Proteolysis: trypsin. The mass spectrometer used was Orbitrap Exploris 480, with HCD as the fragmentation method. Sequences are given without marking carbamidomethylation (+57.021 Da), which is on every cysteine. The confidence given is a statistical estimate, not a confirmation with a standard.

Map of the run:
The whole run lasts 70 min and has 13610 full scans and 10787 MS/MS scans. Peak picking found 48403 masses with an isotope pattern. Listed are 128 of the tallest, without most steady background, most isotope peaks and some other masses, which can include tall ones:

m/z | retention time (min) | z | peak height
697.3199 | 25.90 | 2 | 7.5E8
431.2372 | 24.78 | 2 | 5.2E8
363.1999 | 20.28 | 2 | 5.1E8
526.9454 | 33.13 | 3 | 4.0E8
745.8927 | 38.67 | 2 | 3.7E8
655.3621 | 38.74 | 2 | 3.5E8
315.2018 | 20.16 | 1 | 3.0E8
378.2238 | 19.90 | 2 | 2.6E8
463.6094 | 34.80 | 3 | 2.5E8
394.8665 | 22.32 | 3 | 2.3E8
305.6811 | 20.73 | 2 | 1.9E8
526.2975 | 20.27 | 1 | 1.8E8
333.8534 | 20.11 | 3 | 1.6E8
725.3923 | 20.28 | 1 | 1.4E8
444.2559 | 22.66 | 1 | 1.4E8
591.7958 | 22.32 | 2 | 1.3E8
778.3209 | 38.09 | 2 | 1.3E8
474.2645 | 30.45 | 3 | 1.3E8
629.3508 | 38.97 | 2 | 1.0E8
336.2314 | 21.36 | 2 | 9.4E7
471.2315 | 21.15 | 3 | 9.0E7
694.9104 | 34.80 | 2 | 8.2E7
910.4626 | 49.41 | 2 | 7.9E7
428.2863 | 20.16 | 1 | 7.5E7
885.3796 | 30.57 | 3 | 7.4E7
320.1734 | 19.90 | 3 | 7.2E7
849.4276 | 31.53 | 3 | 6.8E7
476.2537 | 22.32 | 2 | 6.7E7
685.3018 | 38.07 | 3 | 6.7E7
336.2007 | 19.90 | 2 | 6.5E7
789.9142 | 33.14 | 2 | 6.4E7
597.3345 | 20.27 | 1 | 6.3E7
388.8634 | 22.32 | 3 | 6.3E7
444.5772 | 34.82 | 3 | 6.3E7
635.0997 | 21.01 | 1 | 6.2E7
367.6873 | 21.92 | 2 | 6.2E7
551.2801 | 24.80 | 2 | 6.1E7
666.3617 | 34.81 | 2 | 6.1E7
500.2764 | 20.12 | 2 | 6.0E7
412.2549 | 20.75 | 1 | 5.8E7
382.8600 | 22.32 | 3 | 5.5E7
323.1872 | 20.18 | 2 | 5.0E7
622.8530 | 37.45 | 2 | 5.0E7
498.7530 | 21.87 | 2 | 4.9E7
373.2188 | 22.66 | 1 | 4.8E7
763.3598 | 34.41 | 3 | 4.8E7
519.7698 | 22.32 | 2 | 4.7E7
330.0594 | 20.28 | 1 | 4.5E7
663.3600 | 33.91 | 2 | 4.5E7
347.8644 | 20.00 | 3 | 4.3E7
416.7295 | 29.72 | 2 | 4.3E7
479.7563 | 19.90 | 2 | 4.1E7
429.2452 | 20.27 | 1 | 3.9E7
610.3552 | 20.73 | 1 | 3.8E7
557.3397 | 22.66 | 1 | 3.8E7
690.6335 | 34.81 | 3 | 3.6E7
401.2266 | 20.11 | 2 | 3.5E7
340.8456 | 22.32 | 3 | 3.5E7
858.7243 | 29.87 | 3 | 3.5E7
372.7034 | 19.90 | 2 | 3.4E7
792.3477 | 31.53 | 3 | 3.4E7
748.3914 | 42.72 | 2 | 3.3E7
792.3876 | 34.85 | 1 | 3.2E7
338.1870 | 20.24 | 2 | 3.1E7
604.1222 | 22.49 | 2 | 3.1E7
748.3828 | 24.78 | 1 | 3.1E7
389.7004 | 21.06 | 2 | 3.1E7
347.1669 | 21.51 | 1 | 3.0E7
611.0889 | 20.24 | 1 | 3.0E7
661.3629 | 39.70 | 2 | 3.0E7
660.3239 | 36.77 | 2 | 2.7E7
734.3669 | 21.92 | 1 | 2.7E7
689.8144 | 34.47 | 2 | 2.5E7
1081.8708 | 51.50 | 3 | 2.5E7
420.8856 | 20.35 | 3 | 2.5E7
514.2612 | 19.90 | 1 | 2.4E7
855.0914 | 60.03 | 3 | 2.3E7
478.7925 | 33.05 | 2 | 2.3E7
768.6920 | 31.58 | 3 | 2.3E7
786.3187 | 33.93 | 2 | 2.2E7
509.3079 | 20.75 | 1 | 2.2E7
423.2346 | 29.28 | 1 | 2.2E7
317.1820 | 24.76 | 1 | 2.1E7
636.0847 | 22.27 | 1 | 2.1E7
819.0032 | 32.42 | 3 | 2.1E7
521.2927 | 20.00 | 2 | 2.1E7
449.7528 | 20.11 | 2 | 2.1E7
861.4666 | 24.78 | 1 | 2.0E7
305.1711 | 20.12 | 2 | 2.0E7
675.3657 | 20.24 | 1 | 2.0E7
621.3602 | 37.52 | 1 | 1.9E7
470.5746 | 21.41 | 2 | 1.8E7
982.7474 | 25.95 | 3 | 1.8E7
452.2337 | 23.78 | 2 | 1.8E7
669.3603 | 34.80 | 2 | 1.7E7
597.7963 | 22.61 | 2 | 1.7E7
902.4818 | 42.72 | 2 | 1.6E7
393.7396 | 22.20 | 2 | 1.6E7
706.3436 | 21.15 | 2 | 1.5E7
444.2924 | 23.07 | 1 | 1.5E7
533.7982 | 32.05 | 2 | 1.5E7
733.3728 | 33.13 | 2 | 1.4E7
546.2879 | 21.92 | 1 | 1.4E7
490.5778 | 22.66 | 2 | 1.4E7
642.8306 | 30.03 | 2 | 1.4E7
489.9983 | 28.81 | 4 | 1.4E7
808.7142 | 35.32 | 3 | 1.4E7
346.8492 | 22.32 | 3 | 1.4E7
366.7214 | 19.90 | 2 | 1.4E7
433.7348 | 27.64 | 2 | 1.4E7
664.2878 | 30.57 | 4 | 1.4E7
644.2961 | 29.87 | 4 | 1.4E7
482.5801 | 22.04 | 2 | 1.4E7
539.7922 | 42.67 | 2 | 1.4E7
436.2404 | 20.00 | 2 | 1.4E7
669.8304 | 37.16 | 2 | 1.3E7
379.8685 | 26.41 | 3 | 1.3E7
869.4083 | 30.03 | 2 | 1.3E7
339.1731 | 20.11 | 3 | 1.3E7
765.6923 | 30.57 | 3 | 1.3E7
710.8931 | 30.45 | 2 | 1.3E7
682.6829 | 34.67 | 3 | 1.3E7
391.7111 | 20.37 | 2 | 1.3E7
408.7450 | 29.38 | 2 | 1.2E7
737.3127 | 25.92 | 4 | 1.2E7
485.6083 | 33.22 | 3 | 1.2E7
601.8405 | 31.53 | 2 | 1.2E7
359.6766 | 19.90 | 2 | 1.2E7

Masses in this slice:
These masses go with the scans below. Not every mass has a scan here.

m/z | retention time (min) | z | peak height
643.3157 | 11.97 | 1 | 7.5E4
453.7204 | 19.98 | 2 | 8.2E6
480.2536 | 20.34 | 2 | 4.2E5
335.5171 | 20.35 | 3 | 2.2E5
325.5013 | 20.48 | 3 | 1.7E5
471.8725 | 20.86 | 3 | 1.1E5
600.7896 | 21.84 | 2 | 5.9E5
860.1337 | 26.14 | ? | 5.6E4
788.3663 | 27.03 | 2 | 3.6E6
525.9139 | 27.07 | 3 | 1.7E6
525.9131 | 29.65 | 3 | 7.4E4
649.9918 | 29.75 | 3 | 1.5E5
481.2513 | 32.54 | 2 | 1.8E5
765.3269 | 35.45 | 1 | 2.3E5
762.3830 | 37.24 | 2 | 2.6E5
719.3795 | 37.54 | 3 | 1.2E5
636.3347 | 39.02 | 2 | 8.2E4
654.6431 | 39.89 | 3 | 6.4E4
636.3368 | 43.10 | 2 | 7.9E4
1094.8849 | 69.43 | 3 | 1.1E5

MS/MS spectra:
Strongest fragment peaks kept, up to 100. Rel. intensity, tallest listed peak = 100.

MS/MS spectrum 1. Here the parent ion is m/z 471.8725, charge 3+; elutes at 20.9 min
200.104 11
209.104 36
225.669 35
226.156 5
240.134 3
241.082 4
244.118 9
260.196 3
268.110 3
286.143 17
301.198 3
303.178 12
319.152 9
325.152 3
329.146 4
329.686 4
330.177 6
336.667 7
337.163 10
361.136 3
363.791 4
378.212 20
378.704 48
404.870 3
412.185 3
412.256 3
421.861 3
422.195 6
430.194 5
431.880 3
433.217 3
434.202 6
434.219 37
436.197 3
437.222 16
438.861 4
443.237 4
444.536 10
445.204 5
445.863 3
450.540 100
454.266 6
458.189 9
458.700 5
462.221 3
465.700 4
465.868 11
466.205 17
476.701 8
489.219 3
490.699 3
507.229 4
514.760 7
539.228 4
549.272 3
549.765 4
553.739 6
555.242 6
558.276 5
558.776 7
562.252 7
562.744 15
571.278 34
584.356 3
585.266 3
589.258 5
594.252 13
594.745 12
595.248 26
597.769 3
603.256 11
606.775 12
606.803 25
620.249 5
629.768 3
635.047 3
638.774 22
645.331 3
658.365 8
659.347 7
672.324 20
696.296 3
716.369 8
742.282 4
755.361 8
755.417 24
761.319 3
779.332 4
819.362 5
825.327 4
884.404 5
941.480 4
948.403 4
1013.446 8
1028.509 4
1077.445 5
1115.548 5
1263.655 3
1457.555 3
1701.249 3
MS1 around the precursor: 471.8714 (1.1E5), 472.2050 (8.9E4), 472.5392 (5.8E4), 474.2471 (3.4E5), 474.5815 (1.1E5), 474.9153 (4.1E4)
Fragment annotation:
- b2, 209.104
- y4 2+, 286.143
- y2, 303.178
- b3-H2O, 319.152
- internal AQE, 329.146
- y5 2+, 336.667
- b3, 337.163
- y3, 434.219
- p-CH4SO 3+, 450.540
- internal AQEE, 458.189
- y7-H2O 2+, 465.700
- p-H2O 3+, 465.868
- b4, 466.205
- b8 2+, 490.699
- y8-CH4SO 2+, 507.229
- y8 2+, 539.228
- y4, 571.278
- y9-H2O 2+, 594.252
- y9-NH3 2+, 594.745
- b5, 595.248
- y9 2+, 603.256
- y10-CH4SO 2+, 606.775
- b10 2+, 620.249
- y10-H2O 2+, 629.768
- y10 2+, 638.774
- y5, 672.324
- b6, 742.282
- y6-CH4SO, 755.361
- b7-CH4SO, 779.332
- y6, 819.362
- b7-H2O, 825.327
- y7-CH4SO, 884.404
- y7, 948.403
- y8-CH4SO, 1013.446
- y8, 1077.445
First choice: HAQEEM(ox)THMQR (near certain)

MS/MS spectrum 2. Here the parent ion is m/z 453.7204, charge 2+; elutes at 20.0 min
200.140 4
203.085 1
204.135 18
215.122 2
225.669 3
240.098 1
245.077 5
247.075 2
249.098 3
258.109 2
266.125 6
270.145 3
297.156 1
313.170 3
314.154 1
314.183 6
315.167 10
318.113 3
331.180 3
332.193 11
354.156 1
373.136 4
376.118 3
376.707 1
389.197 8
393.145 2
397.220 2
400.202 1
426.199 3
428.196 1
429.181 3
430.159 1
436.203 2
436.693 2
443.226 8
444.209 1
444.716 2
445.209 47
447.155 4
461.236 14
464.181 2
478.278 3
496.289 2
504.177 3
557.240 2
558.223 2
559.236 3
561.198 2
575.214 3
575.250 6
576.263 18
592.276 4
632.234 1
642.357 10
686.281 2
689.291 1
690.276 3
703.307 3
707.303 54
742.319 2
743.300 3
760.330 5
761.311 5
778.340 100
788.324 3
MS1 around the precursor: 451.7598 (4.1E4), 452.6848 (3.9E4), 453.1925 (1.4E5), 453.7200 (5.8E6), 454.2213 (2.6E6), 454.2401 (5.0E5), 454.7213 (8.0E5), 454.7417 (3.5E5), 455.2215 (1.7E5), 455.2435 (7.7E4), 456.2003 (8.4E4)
Fragment annotation:
- b2, 200.140
- internal AM, 203.085
- y2, 204.135
- internal EQ-H2O, 240.098
- internal DE, 245.077
- internal MD, 247.075
- internal EQ, 258.109
- b3-H2O, 313.170
- b3-NH3, 314.154
- y3-H2O, 314.183
- y3-NH3, 315.167
- internal AMD, 318.113
- b3, 331.180
- y3, 332.193
- y6 2+, 354.156
- internal DEQ, 373.136
- internal MDE, 376.118
- b4-H2O, 428.196
- b4-NH3, 429.181
- internal DEQG, 430.159
- y4-H2O, 443.226
- y4-NH3, 444.209
- p-H2O 2+, 444.716
- p-NH3 2+, 445.209
- internal AMDE, 447.155
- y4, 461.236
- internal MDEQ, 504.177
- b5-H2O, 557.240
- b5-NH3, 558.223
- y5-NH3, 559.236
- b5, 575.250
- y5, 576.263
- b6-NH3, 686.281
- y6-H2O, 689.291
- y6-NH3, 690.276
- b6, 703.307
- y6, 707.303
- b7-H2O, 742.319
- b7-NH3, 743.300
- b7, 760.330
- y7-NH3, 761.311
- y7, 778.340
First choice: KAMDEQGK (near certain)

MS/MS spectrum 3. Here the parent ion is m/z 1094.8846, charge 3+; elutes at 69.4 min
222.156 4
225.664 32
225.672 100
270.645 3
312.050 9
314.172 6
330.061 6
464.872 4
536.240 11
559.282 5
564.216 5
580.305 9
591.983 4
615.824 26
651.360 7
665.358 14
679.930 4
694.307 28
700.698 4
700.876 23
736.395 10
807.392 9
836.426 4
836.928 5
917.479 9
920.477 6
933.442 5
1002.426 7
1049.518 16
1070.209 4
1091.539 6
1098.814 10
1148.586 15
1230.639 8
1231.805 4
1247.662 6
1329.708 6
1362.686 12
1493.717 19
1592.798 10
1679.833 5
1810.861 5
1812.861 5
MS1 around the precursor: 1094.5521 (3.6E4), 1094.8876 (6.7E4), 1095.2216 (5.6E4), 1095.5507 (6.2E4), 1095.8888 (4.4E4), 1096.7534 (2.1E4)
Fragment annotation:
- internal IEA, 314.172
- y4, 536.240
- b10 2+, 580.305
- b11 2+, 615.824
- b12 2+, 665.358
- y6, 694.307
- b13 2+, 700.876
- b14 2+, 736.395
- y7, 807.392
- b16-H2O 2+, 836.426
- b16-H2O 2+ iso1, 836.928
- b8, 917.479
- y8, 920.477
- y9, 1049.518
- y10, 1148.586
- b11, 1230.639
- y11, 1247.662
- b12, 1329.708
- y12, 1362.686
- y13, 1493.717
- y14, 1592.798
- y15, 1679.833
- y16, 1810.861
First choice: MSITKDQIIEAVAAMSVMDVVELISAMEEK picked at isotope +1 (near certain)

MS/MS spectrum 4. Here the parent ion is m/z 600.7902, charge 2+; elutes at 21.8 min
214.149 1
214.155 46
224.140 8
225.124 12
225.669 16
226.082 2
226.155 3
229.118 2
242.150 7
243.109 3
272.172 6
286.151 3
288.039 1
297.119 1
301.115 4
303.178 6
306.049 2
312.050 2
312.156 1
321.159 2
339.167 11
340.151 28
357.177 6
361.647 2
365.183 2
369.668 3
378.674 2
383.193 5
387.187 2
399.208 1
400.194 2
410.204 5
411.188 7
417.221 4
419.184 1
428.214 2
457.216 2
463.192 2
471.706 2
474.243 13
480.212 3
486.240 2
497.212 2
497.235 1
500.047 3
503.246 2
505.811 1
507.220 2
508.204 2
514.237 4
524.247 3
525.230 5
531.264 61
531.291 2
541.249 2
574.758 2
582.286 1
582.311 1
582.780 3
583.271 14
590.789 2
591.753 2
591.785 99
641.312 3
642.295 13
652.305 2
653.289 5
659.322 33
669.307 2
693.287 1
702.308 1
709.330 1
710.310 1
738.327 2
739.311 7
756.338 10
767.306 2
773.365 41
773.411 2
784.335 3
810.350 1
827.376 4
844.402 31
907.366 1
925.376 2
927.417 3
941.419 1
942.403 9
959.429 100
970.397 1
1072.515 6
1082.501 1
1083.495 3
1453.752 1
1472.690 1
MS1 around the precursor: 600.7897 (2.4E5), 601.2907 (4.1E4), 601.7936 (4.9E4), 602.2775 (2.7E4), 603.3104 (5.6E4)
Fragment annotation:
- a2, 214.155
- b2-H2O, 224.140
- b2-NH3, 225.124
- internal ID, 229.118
- b2, 242.150
- internal NQ, 243.109
- y2-NH3, 286.151
- internal DAN, 301.115
- y2, 303.178
- b3-H2O, 339.167
- b3-NH3, 340.151
- b3, 357.177
- y7-NH3 2+, 378.674
- y7 2+, 387.187
- y3-H2O, 399.208
- y3-NH3, 400.194
- b4-H2O, 410.204
- b4-NH3, 411.188
- y3, 417.221
- b4, 428.214
- y4-NH3, 457.216
- y9-NH3 2+, 471.706
- y4, 474.243
- y5-NH3, 514.237
- b5-H2O, 524.247
- b5-NH3, 525.230
- y5, 531.264
- p-H2O 2+, 591.785
- y6-NH3, 642.295
- b6-H2O, 652.305
- b6-NH3, 653.289
- y6, 659.322
- b7-H2O, 709.330
- b7-NH3, 710.310
- y7-NH3, 756.338
- y7, 773.365
- y8-NH3, 827.376
- y8, 844.402
- y9-H2O, 941.419
- y9-NH3, 942.403
- y9, 959.429
- y10, 1072.515
First choice: QIDANQGGNQR (near certain)

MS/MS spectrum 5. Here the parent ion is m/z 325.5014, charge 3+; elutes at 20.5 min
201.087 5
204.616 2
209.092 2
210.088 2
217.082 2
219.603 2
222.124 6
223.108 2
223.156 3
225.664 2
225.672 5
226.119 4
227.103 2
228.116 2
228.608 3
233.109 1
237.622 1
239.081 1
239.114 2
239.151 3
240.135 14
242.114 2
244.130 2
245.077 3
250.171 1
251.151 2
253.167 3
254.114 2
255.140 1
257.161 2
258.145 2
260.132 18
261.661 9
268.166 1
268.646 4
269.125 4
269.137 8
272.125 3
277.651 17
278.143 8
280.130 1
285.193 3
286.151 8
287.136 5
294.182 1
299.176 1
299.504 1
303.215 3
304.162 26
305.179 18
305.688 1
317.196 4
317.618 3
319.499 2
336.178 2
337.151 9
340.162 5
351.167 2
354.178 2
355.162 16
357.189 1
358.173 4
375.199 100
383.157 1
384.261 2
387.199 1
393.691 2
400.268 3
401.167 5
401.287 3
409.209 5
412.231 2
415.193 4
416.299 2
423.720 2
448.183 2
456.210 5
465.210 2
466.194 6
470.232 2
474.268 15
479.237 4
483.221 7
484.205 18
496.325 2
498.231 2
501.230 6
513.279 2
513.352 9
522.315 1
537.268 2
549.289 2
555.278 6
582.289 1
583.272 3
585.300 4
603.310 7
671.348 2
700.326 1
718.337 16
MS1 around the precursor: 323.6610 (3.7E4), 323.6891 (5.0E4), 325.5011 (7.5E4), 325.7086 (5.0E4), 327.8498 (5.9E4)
Fragment annotation:
- internal AE, 201.087
- internal DE-CO, 217.082
- b2-H2O, 239.151
- b2-NH3, 240.135
- b4-H2O 2+, 242.114
- internal KD, 244.130
- internal DE, 245.077
- b2, 257.161
- y2-H2O, 286.151
- y2-NH3, 287.136
- y2, 304.162
- p-H2O 3+, 319.499
- b3-H2O, 354.178
- b3-NH3, 355.162
- y3-H2O, 357.189
- y3-NH3, 358.173
- y3, 375.199
- y7 2+, 423.720
- y4, 474.268
- b4-H2O, 483.221
- b4-NH3, 484.205
- b4, 501.230
- b5-H2O, 582.289
- b5-NH3, 583.272
- y5-H2O, 585.300
- y5, 603.310
- y6-H2O, 700.326
- y6, 718.337
First choice: QKDEVAER (near certain)

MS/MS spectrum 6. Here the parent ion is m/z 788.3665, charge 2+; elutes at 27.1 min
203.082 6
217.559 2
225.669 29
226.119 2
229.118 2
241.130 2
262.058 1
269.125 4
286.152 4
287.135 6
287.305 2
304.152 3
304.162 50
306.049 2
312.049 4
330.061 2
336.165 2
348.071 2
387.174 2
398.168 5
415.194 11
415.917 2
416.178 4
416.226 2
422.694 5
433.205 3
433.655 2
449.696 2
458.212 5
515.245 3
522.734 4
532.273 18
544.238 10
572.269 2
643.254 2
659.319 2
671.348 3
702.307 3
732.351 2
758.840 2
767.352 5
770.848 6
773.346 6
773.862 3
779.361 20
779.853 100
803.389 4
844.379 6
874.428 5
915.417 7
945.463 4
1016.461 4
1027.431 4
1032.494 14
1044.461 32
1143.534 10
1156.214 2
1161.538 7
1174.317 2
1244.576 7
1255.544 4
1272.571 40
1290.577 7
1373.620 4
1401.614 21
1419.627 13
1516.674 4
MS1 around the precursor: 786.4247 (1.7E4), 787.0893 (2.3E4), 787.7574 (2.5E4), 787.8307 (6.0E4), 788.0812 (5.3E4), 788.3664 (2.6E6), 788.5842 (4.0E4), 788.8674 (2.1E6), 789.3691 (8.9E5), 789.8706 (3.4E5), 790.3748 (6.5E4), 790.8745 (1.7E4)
Fragment annotation:
- internal EV, 229.118
- b2-NH3, 269.125
- b2, 286.152
- y2-NH3, 287.135
- y2, 304.162
- b7 2+, 387.174
- b3-NH3, 398.168
- b3, 415.194
- y3-NH3, 416.178
- b8 2+, 422.694
- y3, 433.205
- b9-NH3 2+, 449.696
- b9 2+, 458.212
- y4-NH3, 515.245
- b10 2+, 522.734
- y4, 532.273
- b4, 544.238
- b11 2+, 572.269
- b6, 702.307
- y6, 732.351
- b7, 773.346
- p-H2O 2+, 779.361
- p-NH3 2+, 779.853
- y7, 803.389
- b8, 844.379
- y8, 874.428
- b9, 915.417
- y9, 945.463
- a10, 1016.461
- b10-NH3, 1027.431
- y10, 1032.494
- b10, 1044.461
- b11, 1143.534
- y11, 1161.538
- a12, 1244.576
- b12-NH3, 1255.544
- b12, 1272.571
- y12, 1290.577
- a13, 1373.620
- b13, 1401.614
- y13, 1419.627
First choice: REEESAAAAEVEER (near certain)

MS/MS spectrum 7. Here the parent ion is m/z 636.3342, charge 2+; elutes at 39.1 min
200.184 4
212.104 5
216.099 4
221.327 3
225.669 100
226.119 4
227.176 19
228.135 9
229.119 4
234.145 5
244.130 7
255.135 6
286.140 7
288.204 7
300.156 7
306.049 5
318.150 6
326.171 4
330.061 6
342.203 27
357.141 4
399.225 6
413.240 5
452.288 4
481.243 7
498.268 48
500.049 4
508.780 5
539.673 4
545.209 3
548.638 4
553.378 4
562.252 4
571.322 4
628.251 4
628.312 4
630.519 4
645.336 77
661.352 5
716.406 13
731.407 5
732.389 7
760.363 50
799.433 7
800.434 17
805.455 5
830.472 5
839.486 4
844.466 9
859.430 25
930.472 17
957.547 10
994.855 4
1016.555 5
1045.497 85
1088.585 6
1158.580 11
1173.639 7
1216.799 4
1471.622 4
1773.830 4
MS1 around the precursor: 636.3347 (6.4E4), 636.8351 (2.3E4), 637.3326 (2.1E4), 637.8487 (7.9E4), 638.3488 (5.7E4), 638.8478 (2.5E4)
Fragment annotation:
- b2, 227.176
- internal LD, 229.119
- internal DAV, 286.140
- internal LDA, 300.156
- b3, 342.203
- internal LDAV, 399.225
- b4, 413.240
- y4-NH3, 481.243
- y4, 498.268
- y5-NH3, 628.312
- y5, 645.336
- y6, 760.363
- y7, 859.430
- y8, 930.472
- y9, 1045.497
- y10, 1158.580
First choice: ILDAVDFPPER (near certain)

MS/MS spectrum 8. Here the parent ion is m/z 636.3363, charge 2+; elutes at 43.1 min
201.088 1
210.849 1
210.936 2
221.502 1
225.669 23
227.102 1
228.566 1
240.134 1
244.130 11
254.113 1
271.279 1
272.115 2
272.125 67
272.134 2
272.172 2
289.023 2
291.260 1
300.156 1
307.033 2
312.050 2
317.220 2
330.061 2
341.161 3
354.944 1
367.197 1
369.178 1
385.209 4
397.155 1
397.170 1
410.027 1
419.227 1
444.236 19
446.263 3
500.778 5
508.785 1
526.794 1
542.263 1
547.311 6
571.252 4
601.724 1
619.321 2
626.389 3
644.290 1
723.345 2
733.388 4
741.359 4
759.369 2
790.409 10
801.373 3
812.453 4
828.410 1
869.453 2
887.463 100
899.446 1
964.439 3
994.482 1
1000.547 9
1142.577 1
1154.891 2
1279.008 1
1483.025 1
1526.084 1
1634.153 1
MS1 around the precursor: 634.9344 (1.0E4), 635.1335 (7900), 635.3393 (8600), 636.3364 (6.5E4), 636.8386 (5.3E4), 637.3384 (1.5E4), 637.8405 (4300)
Fragment annotation:
- a3, 244.130
- b3-H2O, 254.113
- b3, 272.125
- internal EGL, 300.156
- y3, 317.220
- internal PGW, 341.161
- y6 2+, 367.197
- b4, 385.209
- y8 2+, 444.236
- y4, 446.263
- y9 2+, 500.778
- y5, 547.311
- internal PGWTE, 571.252
- y6, 733.388
- y7, 790.409
- y8-H2O, 869.453
- y8, 887.463
- y9, 1000.547
First choice: DGVIPGWTEGLK (near certain)

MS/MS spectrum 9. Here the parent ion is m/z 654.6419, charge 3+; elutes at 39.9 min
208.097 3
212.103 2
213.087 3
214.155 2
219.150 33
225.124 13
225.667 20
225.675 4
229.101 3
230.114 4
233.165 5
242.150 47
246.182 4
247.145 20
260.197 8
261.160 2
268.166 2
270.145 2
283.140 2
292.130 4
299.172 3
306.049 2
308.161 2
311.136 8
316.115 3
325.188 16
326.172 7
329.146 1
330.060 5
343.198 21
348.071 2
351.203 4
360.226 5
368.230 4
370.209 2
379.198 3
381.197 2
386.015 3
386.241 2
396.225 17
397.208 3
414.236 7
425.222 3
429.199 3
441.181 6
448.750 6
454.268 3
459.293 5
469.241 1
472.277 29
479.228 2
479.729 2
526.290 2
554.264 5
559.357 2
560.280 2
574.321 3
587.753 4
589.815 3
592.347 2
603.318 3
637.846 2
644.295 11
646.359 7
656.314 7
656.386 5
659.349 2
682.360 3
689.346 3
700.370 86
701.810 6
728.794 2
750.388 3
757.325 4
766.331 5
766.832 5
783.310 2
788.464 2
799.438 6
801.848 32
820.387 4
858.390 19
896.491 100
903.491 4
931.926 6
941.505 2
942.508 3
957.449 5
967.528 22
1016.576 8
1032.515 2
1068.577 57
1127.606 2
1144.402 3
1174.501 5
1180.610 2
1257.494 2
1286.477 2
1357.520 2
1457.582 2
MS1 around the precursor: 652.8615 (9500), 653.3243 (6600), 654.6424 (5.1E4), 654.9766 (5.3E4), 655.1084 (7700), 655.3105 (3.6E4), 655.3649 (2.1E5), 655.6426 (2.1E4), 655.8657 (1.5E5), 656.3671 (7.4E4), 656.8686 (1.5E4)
Fragment annotation:
- a2, 219.150
- y2, 246.182
- b2, 247.145
- internal AED, 316.115
- internal DVN, 329.146
- y3-NH3, 343.198
- b3, 360.226
- internal IAED, 429.199
- y4, 459.293
- y8 2+, 479.228
- y5, 574.321
- y10 2+, 587.753
- y11 2+, 644.295
- y6, 689.346
- y12 2+, 701.810
- y13-H2O 2+, 757.325
- y13 2+, 766.331
- y13 2+ iso1, 766.832
- b14 2+, 801.848
- y7, 820.387
- y15 2+, 858.390
- y16 2+, 931.926
- y8, 957.449
- y10, 1174.501
First choice: VFIAEDLGCHMDDVNVK (near certain)
Probable second peptide in the scan: LQTAPVPMPDLK, 2+, precursor 655.36. Ions: b2 242.150, y2 260.197, b4 414.236, y4 472.277, y5 603.318, y6 700.370, y7 799.438, y8 896.491, y9 967.528, y10 1068.577

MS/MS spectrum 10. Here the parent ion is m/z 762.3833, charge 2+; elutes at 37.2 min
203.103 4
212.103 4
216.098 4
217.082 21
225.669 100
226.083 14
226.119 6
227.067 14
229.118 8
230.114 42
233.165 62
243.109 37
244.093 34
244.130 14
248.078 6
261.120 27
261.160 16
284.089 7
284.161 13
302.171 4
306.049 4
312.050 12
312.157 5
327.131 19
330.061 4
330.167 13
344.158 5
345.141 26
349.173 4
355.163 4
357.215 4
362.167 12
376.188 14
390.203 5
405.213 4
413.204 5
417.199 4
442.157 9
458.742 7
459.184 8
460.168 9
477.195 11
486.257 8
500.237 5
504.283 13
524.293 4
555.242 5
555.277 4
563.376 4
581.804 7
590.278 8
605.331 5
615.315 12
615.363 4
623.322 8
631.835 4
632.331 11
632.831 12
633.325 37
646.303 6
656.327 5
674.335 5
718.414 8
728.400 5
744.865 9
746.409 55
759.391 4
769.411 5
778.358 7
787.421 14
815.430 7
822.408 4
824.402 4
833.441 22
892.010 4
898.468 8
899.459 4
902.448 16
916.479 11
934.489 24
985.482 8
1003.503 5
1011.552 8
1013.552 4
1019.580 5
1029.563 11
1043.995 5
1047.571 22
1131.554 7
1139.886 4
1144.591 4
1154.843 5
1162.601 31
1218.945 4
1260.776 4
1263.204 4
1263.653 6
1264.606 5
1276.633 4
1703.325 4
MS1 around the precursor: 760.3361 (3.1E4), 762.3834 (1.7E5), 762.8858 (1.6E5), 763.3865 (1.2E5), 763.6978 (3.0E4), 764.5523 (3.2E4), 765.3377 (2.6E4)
Fragment annotation:
- internal TQ-H2O, 212.103
- internal DT, 217.082
- internal ID, 229.118
- internal TQ, 230.114
- a2, 233.165
- y2-H2O, 243.109
- y2-NH3, 244.093
- internal DK, 244.130
- y2, 261.120
- b2, 261.160
- internal LST-H2O, 284.161
- internal LST, 302.171
- internal ELS-H2O, 312.157
- internal ELS, 330.167
- y3-H2O, 344.158
- y3-NH3, 345.141
- internal IDK, 357.215
- y3, 362.167
- b3, 376.188
- internal STLD, 417.199
- b8-H2O 2+, 458.742
- y4-H2O, 459.184
- y4-NH3, 460.168
- y4, 477.195
- internal IDKE, 486.257
- b4, 504.283
- b9 2+, 524.293
- b10 2+, 581.804
- y5, 590.278
- a5, 605.331
- b5-H2O, 615.315
- b11-H2O 2+, 623.322
- b11 2+, 632.331
- b11 2+ iso1, 632.831
- b5, 633.325
- a6, 718.414
- b6-H2O, 728.400
- b6, 746.409
- y7, 778.358
- b7-H2O, 815.430
- b7, 833.441
- b8-H2O, 916.479
- b8, 934.489
- a9, 1019.580
- b9-H2O, 1029.563
- b9, 1047.571
- y10-NH3, 1131.554
- b10-H2O, 1144.591
- b10, 1162.601
- b11, 1263.653
First choice: FIDKELSTLDTQN (near certain)

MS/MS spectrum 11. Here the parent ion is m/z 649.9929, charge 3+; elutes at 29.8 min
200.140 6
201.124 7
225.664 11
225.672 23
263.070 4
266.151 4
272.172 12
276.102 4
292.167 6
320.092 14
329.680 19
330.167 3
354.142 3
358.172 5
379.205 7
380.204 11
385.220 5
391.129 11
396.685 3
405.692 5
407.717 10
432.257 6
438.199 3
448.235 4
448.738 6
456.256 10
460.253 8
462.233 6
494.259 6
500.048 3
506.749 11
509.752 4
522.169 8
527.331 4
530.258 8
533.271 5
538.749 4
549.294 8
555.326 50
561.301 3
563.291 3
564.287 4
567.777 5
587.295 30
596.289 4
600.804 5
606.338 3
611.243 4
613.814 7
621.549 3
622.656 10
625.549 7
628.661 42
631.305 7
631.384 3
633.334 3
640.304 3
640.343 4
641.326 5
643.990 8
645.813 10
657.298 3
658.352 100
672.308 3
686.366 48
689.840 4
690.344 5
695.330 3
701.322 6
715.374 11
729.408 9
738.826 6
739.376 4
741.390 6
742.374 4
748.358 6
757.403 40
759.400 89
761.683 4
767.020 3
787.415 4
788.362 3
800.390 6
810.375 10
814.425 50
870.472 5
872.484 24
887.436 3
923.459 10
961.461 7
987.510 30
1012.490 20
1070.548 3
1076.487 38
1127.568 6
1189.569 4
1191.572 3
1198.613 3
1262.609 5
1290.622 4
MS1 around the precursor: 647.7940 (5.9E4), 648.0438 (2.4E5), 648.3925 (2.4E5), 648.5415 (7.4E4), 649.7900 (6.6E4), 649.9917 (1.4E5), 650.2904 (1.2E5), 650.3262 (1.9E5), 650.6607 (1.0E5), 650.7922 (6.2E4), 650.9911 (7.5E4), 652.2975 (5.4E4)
Fragment annotation:
- internal M(ox)D, 263.070
- internal AGM(ox), 276.102
- internal GM(ox)D, 320.092
- y5 2+, 329.680
- internal DIT, 330.167
- b7 2+, 379.205
- y6 2+, 380.204
- b3, 385.220
- internal AGM(ox)D, 391.129
- b8 2+, 407.717
- y3, 432.257
- b4, 456.256
- y8 2+, 494.259
- a5, 527.331
- b10 2+, 538.749
- b5, 555.326
- y4, 561.301
- y10-CH4SO 2+, 564.287
- y9 2+, 567.777
- y10 2+, 596.289
- p-CH4SO 3+, 628.661
- y5-H2O, 640.343
- y5-NH3, 641.326
- p-H2O 3+, 643.990
- b12 2+, 645.813
- y5, 658.352
- b6, 686.366
- a7, 729.408
- y6-H2O, 741.390
- y6-NH3, 742.374
- b7, 757.403
- y6, 759.400
- b8, 814.425
- y7, 872.484
- y16-H2O 2+, 887.436
- b9, 961.461
- y8, 987.510
- b10-CH4SO, 1012.490
- y9-CH4SO, 1070.548
- b10, 1076.487
- y10-CH4SO, 1127.568
- b11, 1189.569
- y10, 1191.572
- y11-CH4SO, 1198.613
- y11, 1262.609
- b12, 1290.622
First choice: RVEAVMAGM(ox)DITPEREK (near certain)

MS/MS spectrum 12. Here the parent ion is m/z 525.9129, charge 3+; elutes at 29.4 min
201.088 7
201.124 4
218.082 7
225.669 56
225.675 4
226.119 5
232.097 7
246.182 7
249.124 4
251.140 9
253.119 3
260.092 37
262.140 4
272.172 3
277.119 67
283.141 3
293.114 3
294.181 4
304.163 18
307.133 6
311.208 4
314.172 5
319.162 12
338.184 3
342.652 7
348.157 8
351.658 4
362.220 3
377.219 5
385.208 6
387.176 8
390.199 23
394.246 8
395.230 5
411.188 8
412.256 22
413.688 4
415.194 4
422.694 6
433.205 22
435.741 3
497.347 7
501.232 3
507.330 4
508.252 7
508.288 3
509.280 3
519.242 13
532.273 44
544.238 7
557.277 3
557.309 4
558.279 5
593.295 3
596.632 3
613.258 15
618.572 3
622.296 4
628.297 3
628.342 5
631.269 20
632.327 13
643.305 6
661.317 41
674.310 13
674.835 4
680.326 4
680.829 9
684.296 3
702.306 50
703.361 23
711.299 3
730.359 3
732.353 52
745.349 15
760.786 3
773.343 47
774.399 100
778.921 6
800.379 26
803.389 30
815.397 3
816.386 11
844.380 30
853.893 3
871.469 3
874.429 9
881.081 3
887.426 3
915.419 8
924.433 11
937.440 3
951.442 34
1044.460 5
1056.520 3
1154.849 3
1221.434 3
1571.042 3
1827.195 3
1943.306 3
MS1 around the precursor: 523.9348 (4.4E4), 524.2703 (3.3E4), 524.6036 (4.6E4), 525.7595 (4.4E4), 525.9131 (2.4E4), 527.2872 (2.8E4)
The same neutral mass as scan 6, in a different charge state, but 2 min later. The peaks in common include scan 6's b9, b10, y2, y3, y4, y6, y7 and y8.
Fragment annotation:
- y2, 304.163
- b5-H2O 2+, 307.133
- b6-H2O 2+, 342.652
- b6 2+, 351.658
- b7 2+, 387.176
- b8-H2O 2+, 413.688
- b3, 415.194
- b8 2+, 422.694
- y3, 433.205
- y4, 532.273
- b4, 544.238
- b5-H2O, 613.258
- b5, 631.269
- y5-H2O, 643.305
- y5, 661.317
- a6, 674.310
- b6-H2O, 684.296
- b6, 702.306
- y6, 732.353
- a7, 745.349
- b7, 773.343
- y7, 803.389
- a8, 816.386
- b8, 844.380
- y8, 874.429
- a9, 887.426
- b9, 915.419
- b10, 1044.460
First choice: REEESAAAAEVEER (near certain)

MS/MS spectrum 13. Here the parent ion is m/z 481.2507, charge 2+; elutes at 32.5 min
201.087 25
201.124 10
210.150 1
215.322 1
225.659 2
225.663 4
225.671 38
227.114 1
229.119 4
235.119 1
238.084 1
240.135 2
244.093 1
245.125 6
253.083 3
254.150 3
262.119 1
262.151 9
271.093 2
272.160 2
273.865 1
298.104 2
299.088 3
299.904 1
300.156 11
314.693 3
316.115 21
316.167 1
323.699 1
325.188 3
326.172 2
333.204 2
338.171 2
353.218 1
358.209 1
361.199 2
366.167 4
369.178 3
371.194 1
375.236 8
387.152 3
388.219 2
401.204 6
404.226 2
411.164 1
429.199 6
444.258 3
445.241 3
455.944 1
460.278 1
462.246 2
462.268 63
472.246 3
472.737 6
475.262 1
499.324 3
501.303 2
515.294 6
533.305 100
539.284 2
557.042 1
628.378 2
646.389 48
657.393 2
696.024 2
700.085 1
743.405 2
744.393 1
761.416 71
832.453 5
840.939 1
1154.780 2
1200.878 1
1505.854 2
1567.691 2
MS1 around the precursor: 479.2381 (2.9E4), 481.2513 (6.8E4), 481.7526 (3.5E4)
Fragment annotation:
- b2, 201.087
- internal LS, 201.124
- y2-NH3, 245.125
- internal ALS-H2O, 254.150
- y2, 262.151
- internal ALS, 272.160
- b3-H2O, 298.104
- internal DAL, 300.156
- y6-H2O 2+, 314.693
- b3, 316.115
- y6 2+, 323.699
- y3-NH3, 358.209
- internal ADAL, 371.194
- y3, 375.236
- b4, 387.152
- y4-H2O, 444.258
- y4-NH3, 445.241
- y4, 462.268
- p-H2O 2+, 472.246
- p-NH3 2+, 472.737
- y6-H2O, 628.378
- y6, 646.389
- y7-H2O, 743.405
- y7-NH3, 744.393
- y7, 761.416
- y8, 832.453
First choice: EADALSISR (likely)

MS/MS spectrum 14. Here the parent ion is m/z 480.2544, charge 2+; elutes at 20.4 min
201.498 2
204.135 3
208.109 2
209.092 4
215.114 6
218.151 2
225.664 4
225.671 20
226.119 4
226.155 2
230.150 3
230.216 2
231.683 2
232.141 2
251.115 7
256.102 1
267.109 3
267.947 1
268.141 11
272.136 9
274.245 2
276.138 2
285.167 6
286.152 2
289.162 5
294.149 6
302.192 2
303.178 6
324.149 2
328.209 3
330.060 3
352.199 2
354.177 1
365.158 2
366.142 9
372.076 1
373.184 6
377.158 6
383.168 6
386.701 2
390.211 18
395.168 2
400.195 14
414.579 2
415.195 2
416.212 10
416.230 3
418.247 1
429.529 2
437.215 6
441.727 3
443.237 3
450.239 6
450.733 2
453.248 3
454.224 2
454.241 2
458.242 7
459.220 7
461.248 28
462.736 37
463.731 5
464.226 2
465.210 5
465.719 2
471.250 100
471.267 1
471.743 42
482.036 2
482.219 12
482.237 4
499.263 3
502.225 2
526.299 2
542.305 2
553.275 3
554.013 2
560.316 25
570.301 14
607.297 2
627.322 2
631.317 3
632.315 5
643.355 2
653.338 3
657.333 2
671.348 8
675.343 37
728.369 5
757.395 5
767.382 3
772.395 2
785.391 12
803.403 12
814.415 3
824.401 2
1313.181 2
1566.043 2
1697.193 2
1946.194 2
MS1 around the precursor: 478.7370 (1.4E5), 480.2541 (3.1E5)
Fragment annotation:
- y2-NH3, 215.114
- y2, 232.141
- b2-NH3, 268.141
- y3-NH3, 272.136
- b2, 285.167
- y3, 289.162
- y4-NH3, 373.184
- b3-NH3, 383.168
- y4, 390.211
- b3, 400.195
- y8 2+, 416.230
- y5-H2O, 443.237
- y5, 461.248
- p-H2O 2+, 471.250
- a4, 471.267
- p-NH3 2+, 471.743
- b4-NH3, 482.237
- b4, 499.263
- y6-H2O, 542.305
- b5-NH3, 553.275
- y6, 560.316
- b5, 570.301
- a6, 643.355
- b6-H2O, 653.338
- y7-H2O, 657.333
- b6, 671.348
- y7, 675.343
- b7, 728.369
- a8, 757.395
- b8-H2O, 767.382
- b8, 785.391
- y8-NH3, 814.415
First choice: QRDVATGGR (near certain)

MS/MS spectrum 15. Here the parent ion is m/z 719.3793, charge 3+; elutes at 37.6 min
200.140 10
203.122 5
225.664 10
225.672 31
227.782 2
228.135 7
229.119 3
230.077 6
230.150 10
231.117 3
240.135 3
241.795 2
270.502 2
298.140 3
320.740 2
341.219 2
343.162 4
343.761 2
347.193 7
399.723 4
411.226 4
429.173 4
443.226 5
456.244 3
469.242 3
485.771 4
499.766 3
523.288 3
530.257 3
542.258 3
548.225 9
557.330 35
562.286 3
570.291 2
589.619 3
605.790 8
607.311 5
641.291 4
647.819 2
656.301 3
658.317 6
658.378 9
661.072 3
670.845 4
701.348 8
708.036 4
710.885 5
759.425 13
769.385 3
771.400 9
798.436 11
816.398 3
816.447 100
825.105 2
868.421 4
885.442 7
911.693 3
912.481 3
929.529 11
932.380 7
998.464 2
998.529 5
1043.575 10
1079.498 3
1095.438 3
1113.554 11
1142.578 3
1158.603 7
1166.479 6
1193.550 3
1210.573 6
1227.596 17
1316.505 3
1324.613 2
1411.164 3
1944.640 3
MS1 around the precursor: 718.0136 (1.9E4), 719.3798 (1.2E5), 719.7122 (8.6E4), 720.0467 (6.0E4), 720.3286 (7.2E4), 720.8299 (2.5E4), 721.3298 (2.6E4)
Fragment annotation:
- internal LN-CO, 200.140
- internal LN, 228.135
- internal LD, 229.119
- internal DN, 230.077
- b2, 230.150
- internal LNL, 341.219
- internal NLD, 343.162
- y3, 347.193
- y8-H2O 2+, 399.723
- internal PLAE, 411.226
- internal DGQQ, 429.173
- b8 2+, 443.226
- internal LNLD, 456.244
- b9 2+, 499.766
- b5, 530.257
- y5, 557.330
- b11-NH3 2+, 605.790
- b6-NH3, 641.291
- b6, 658.317
- y6, 658.378
- b12 2+, 670.845
- y7, 759.425
- b7, 771.400
- y8-H2O, 798.436
- y8, 816.447
- b8-NH3, 868.421
- b8, 885.442
- y9, 929.529
- b9, 998.529
- y10, 1043.575
- b10, 1113.554
- y11, 1158.603
- b11-NH3, 1210.573
- b11, 1227.596
First choice: TKDGQQLNLDNIGTTPLAEK (near certain)

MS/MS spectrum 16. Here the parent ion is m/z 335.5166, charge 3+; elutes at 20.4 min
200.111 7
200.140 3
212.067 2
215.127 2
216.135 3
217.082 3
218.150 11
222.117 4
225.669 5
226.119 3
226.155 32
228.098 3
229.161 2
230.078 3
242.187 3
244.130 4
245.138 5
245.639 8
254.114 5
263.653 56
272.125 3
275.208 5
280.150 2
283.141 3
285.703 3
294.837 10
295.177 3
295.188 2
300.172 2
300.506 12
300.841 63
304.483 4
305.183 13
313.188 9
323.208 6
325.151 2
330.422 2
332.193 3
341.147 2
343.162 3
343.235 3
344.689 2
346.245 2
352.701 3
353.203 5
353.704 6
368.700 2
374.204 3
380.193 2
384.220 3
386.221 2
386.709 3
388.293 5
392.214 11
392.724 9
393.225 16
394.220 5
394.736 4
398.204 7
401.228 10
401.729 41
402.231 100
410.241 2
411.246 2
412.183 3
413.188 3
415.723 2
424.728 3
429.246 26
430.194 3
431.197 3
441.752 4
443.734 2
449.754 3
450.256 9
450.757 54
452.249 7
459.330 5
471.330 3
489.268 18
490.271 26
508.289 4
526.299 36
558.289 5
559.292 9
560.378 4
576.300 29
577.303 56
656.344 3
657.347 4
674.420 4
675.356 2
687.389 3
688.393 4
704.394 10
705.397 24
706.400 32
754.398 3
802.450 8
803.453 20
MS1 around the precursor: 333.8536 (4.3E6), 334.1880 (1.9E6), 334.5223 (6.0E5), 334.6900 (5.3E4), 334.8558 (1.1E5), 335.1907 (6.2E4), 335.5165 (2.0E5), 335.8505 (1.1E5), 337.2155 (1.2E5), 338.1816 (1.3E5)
Fragment annotation:
- b2, 217.082
- y2, 275.208
- y7-NH3 2+, 386.221
- y3, 388.293
- y7 2+, 394.736
- y8-NH3 2+, 443.734
- y8 2+, 452.249
- y4, 459.330
- y5, 560.378
- y6, 674.420
First choice: TDNNTALKK (very likely)

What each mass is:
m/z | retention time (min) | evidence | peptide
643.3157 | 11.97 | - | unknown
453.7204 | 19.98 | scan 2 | KAMDEQGK
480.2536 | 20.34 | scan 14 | QRDVATGGR
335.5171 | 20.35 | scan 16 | TDNNTALKK
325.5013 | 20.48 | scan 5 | QKDEVAER
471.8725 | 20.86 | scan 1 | HAQEEM(ox)THMQR
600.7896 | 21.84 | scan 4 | QIDANQGGNQR
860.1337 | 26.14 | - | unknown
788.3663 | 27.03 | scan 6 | REEESAAAAEVEER
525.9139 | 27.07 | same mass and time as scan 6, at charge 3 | REEESAAAAEVEER
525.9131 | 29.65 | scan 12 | REEESAAAAEVEER
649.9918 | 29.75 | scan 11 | RVEAVMAGM(ox)DITPEREK
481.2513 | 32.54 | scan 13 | EADALSISR (uncertain)
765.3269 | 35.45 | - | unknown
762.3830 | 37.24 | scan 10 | FIDKELSTLDTQN
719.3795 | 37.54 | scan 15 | TKDGQQLNLDNIGTTPLAEK
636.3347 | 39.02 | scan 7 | ILDAVDFPPER
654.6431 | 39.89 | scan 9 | VFIAEDLGCHMDDVNVK
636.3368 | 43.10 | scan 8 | DGVIPGWTEGLK
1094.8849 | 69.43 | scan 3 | MSITKDQIIEAVAAMSVMDVVELISAMEEK picked at isotope +1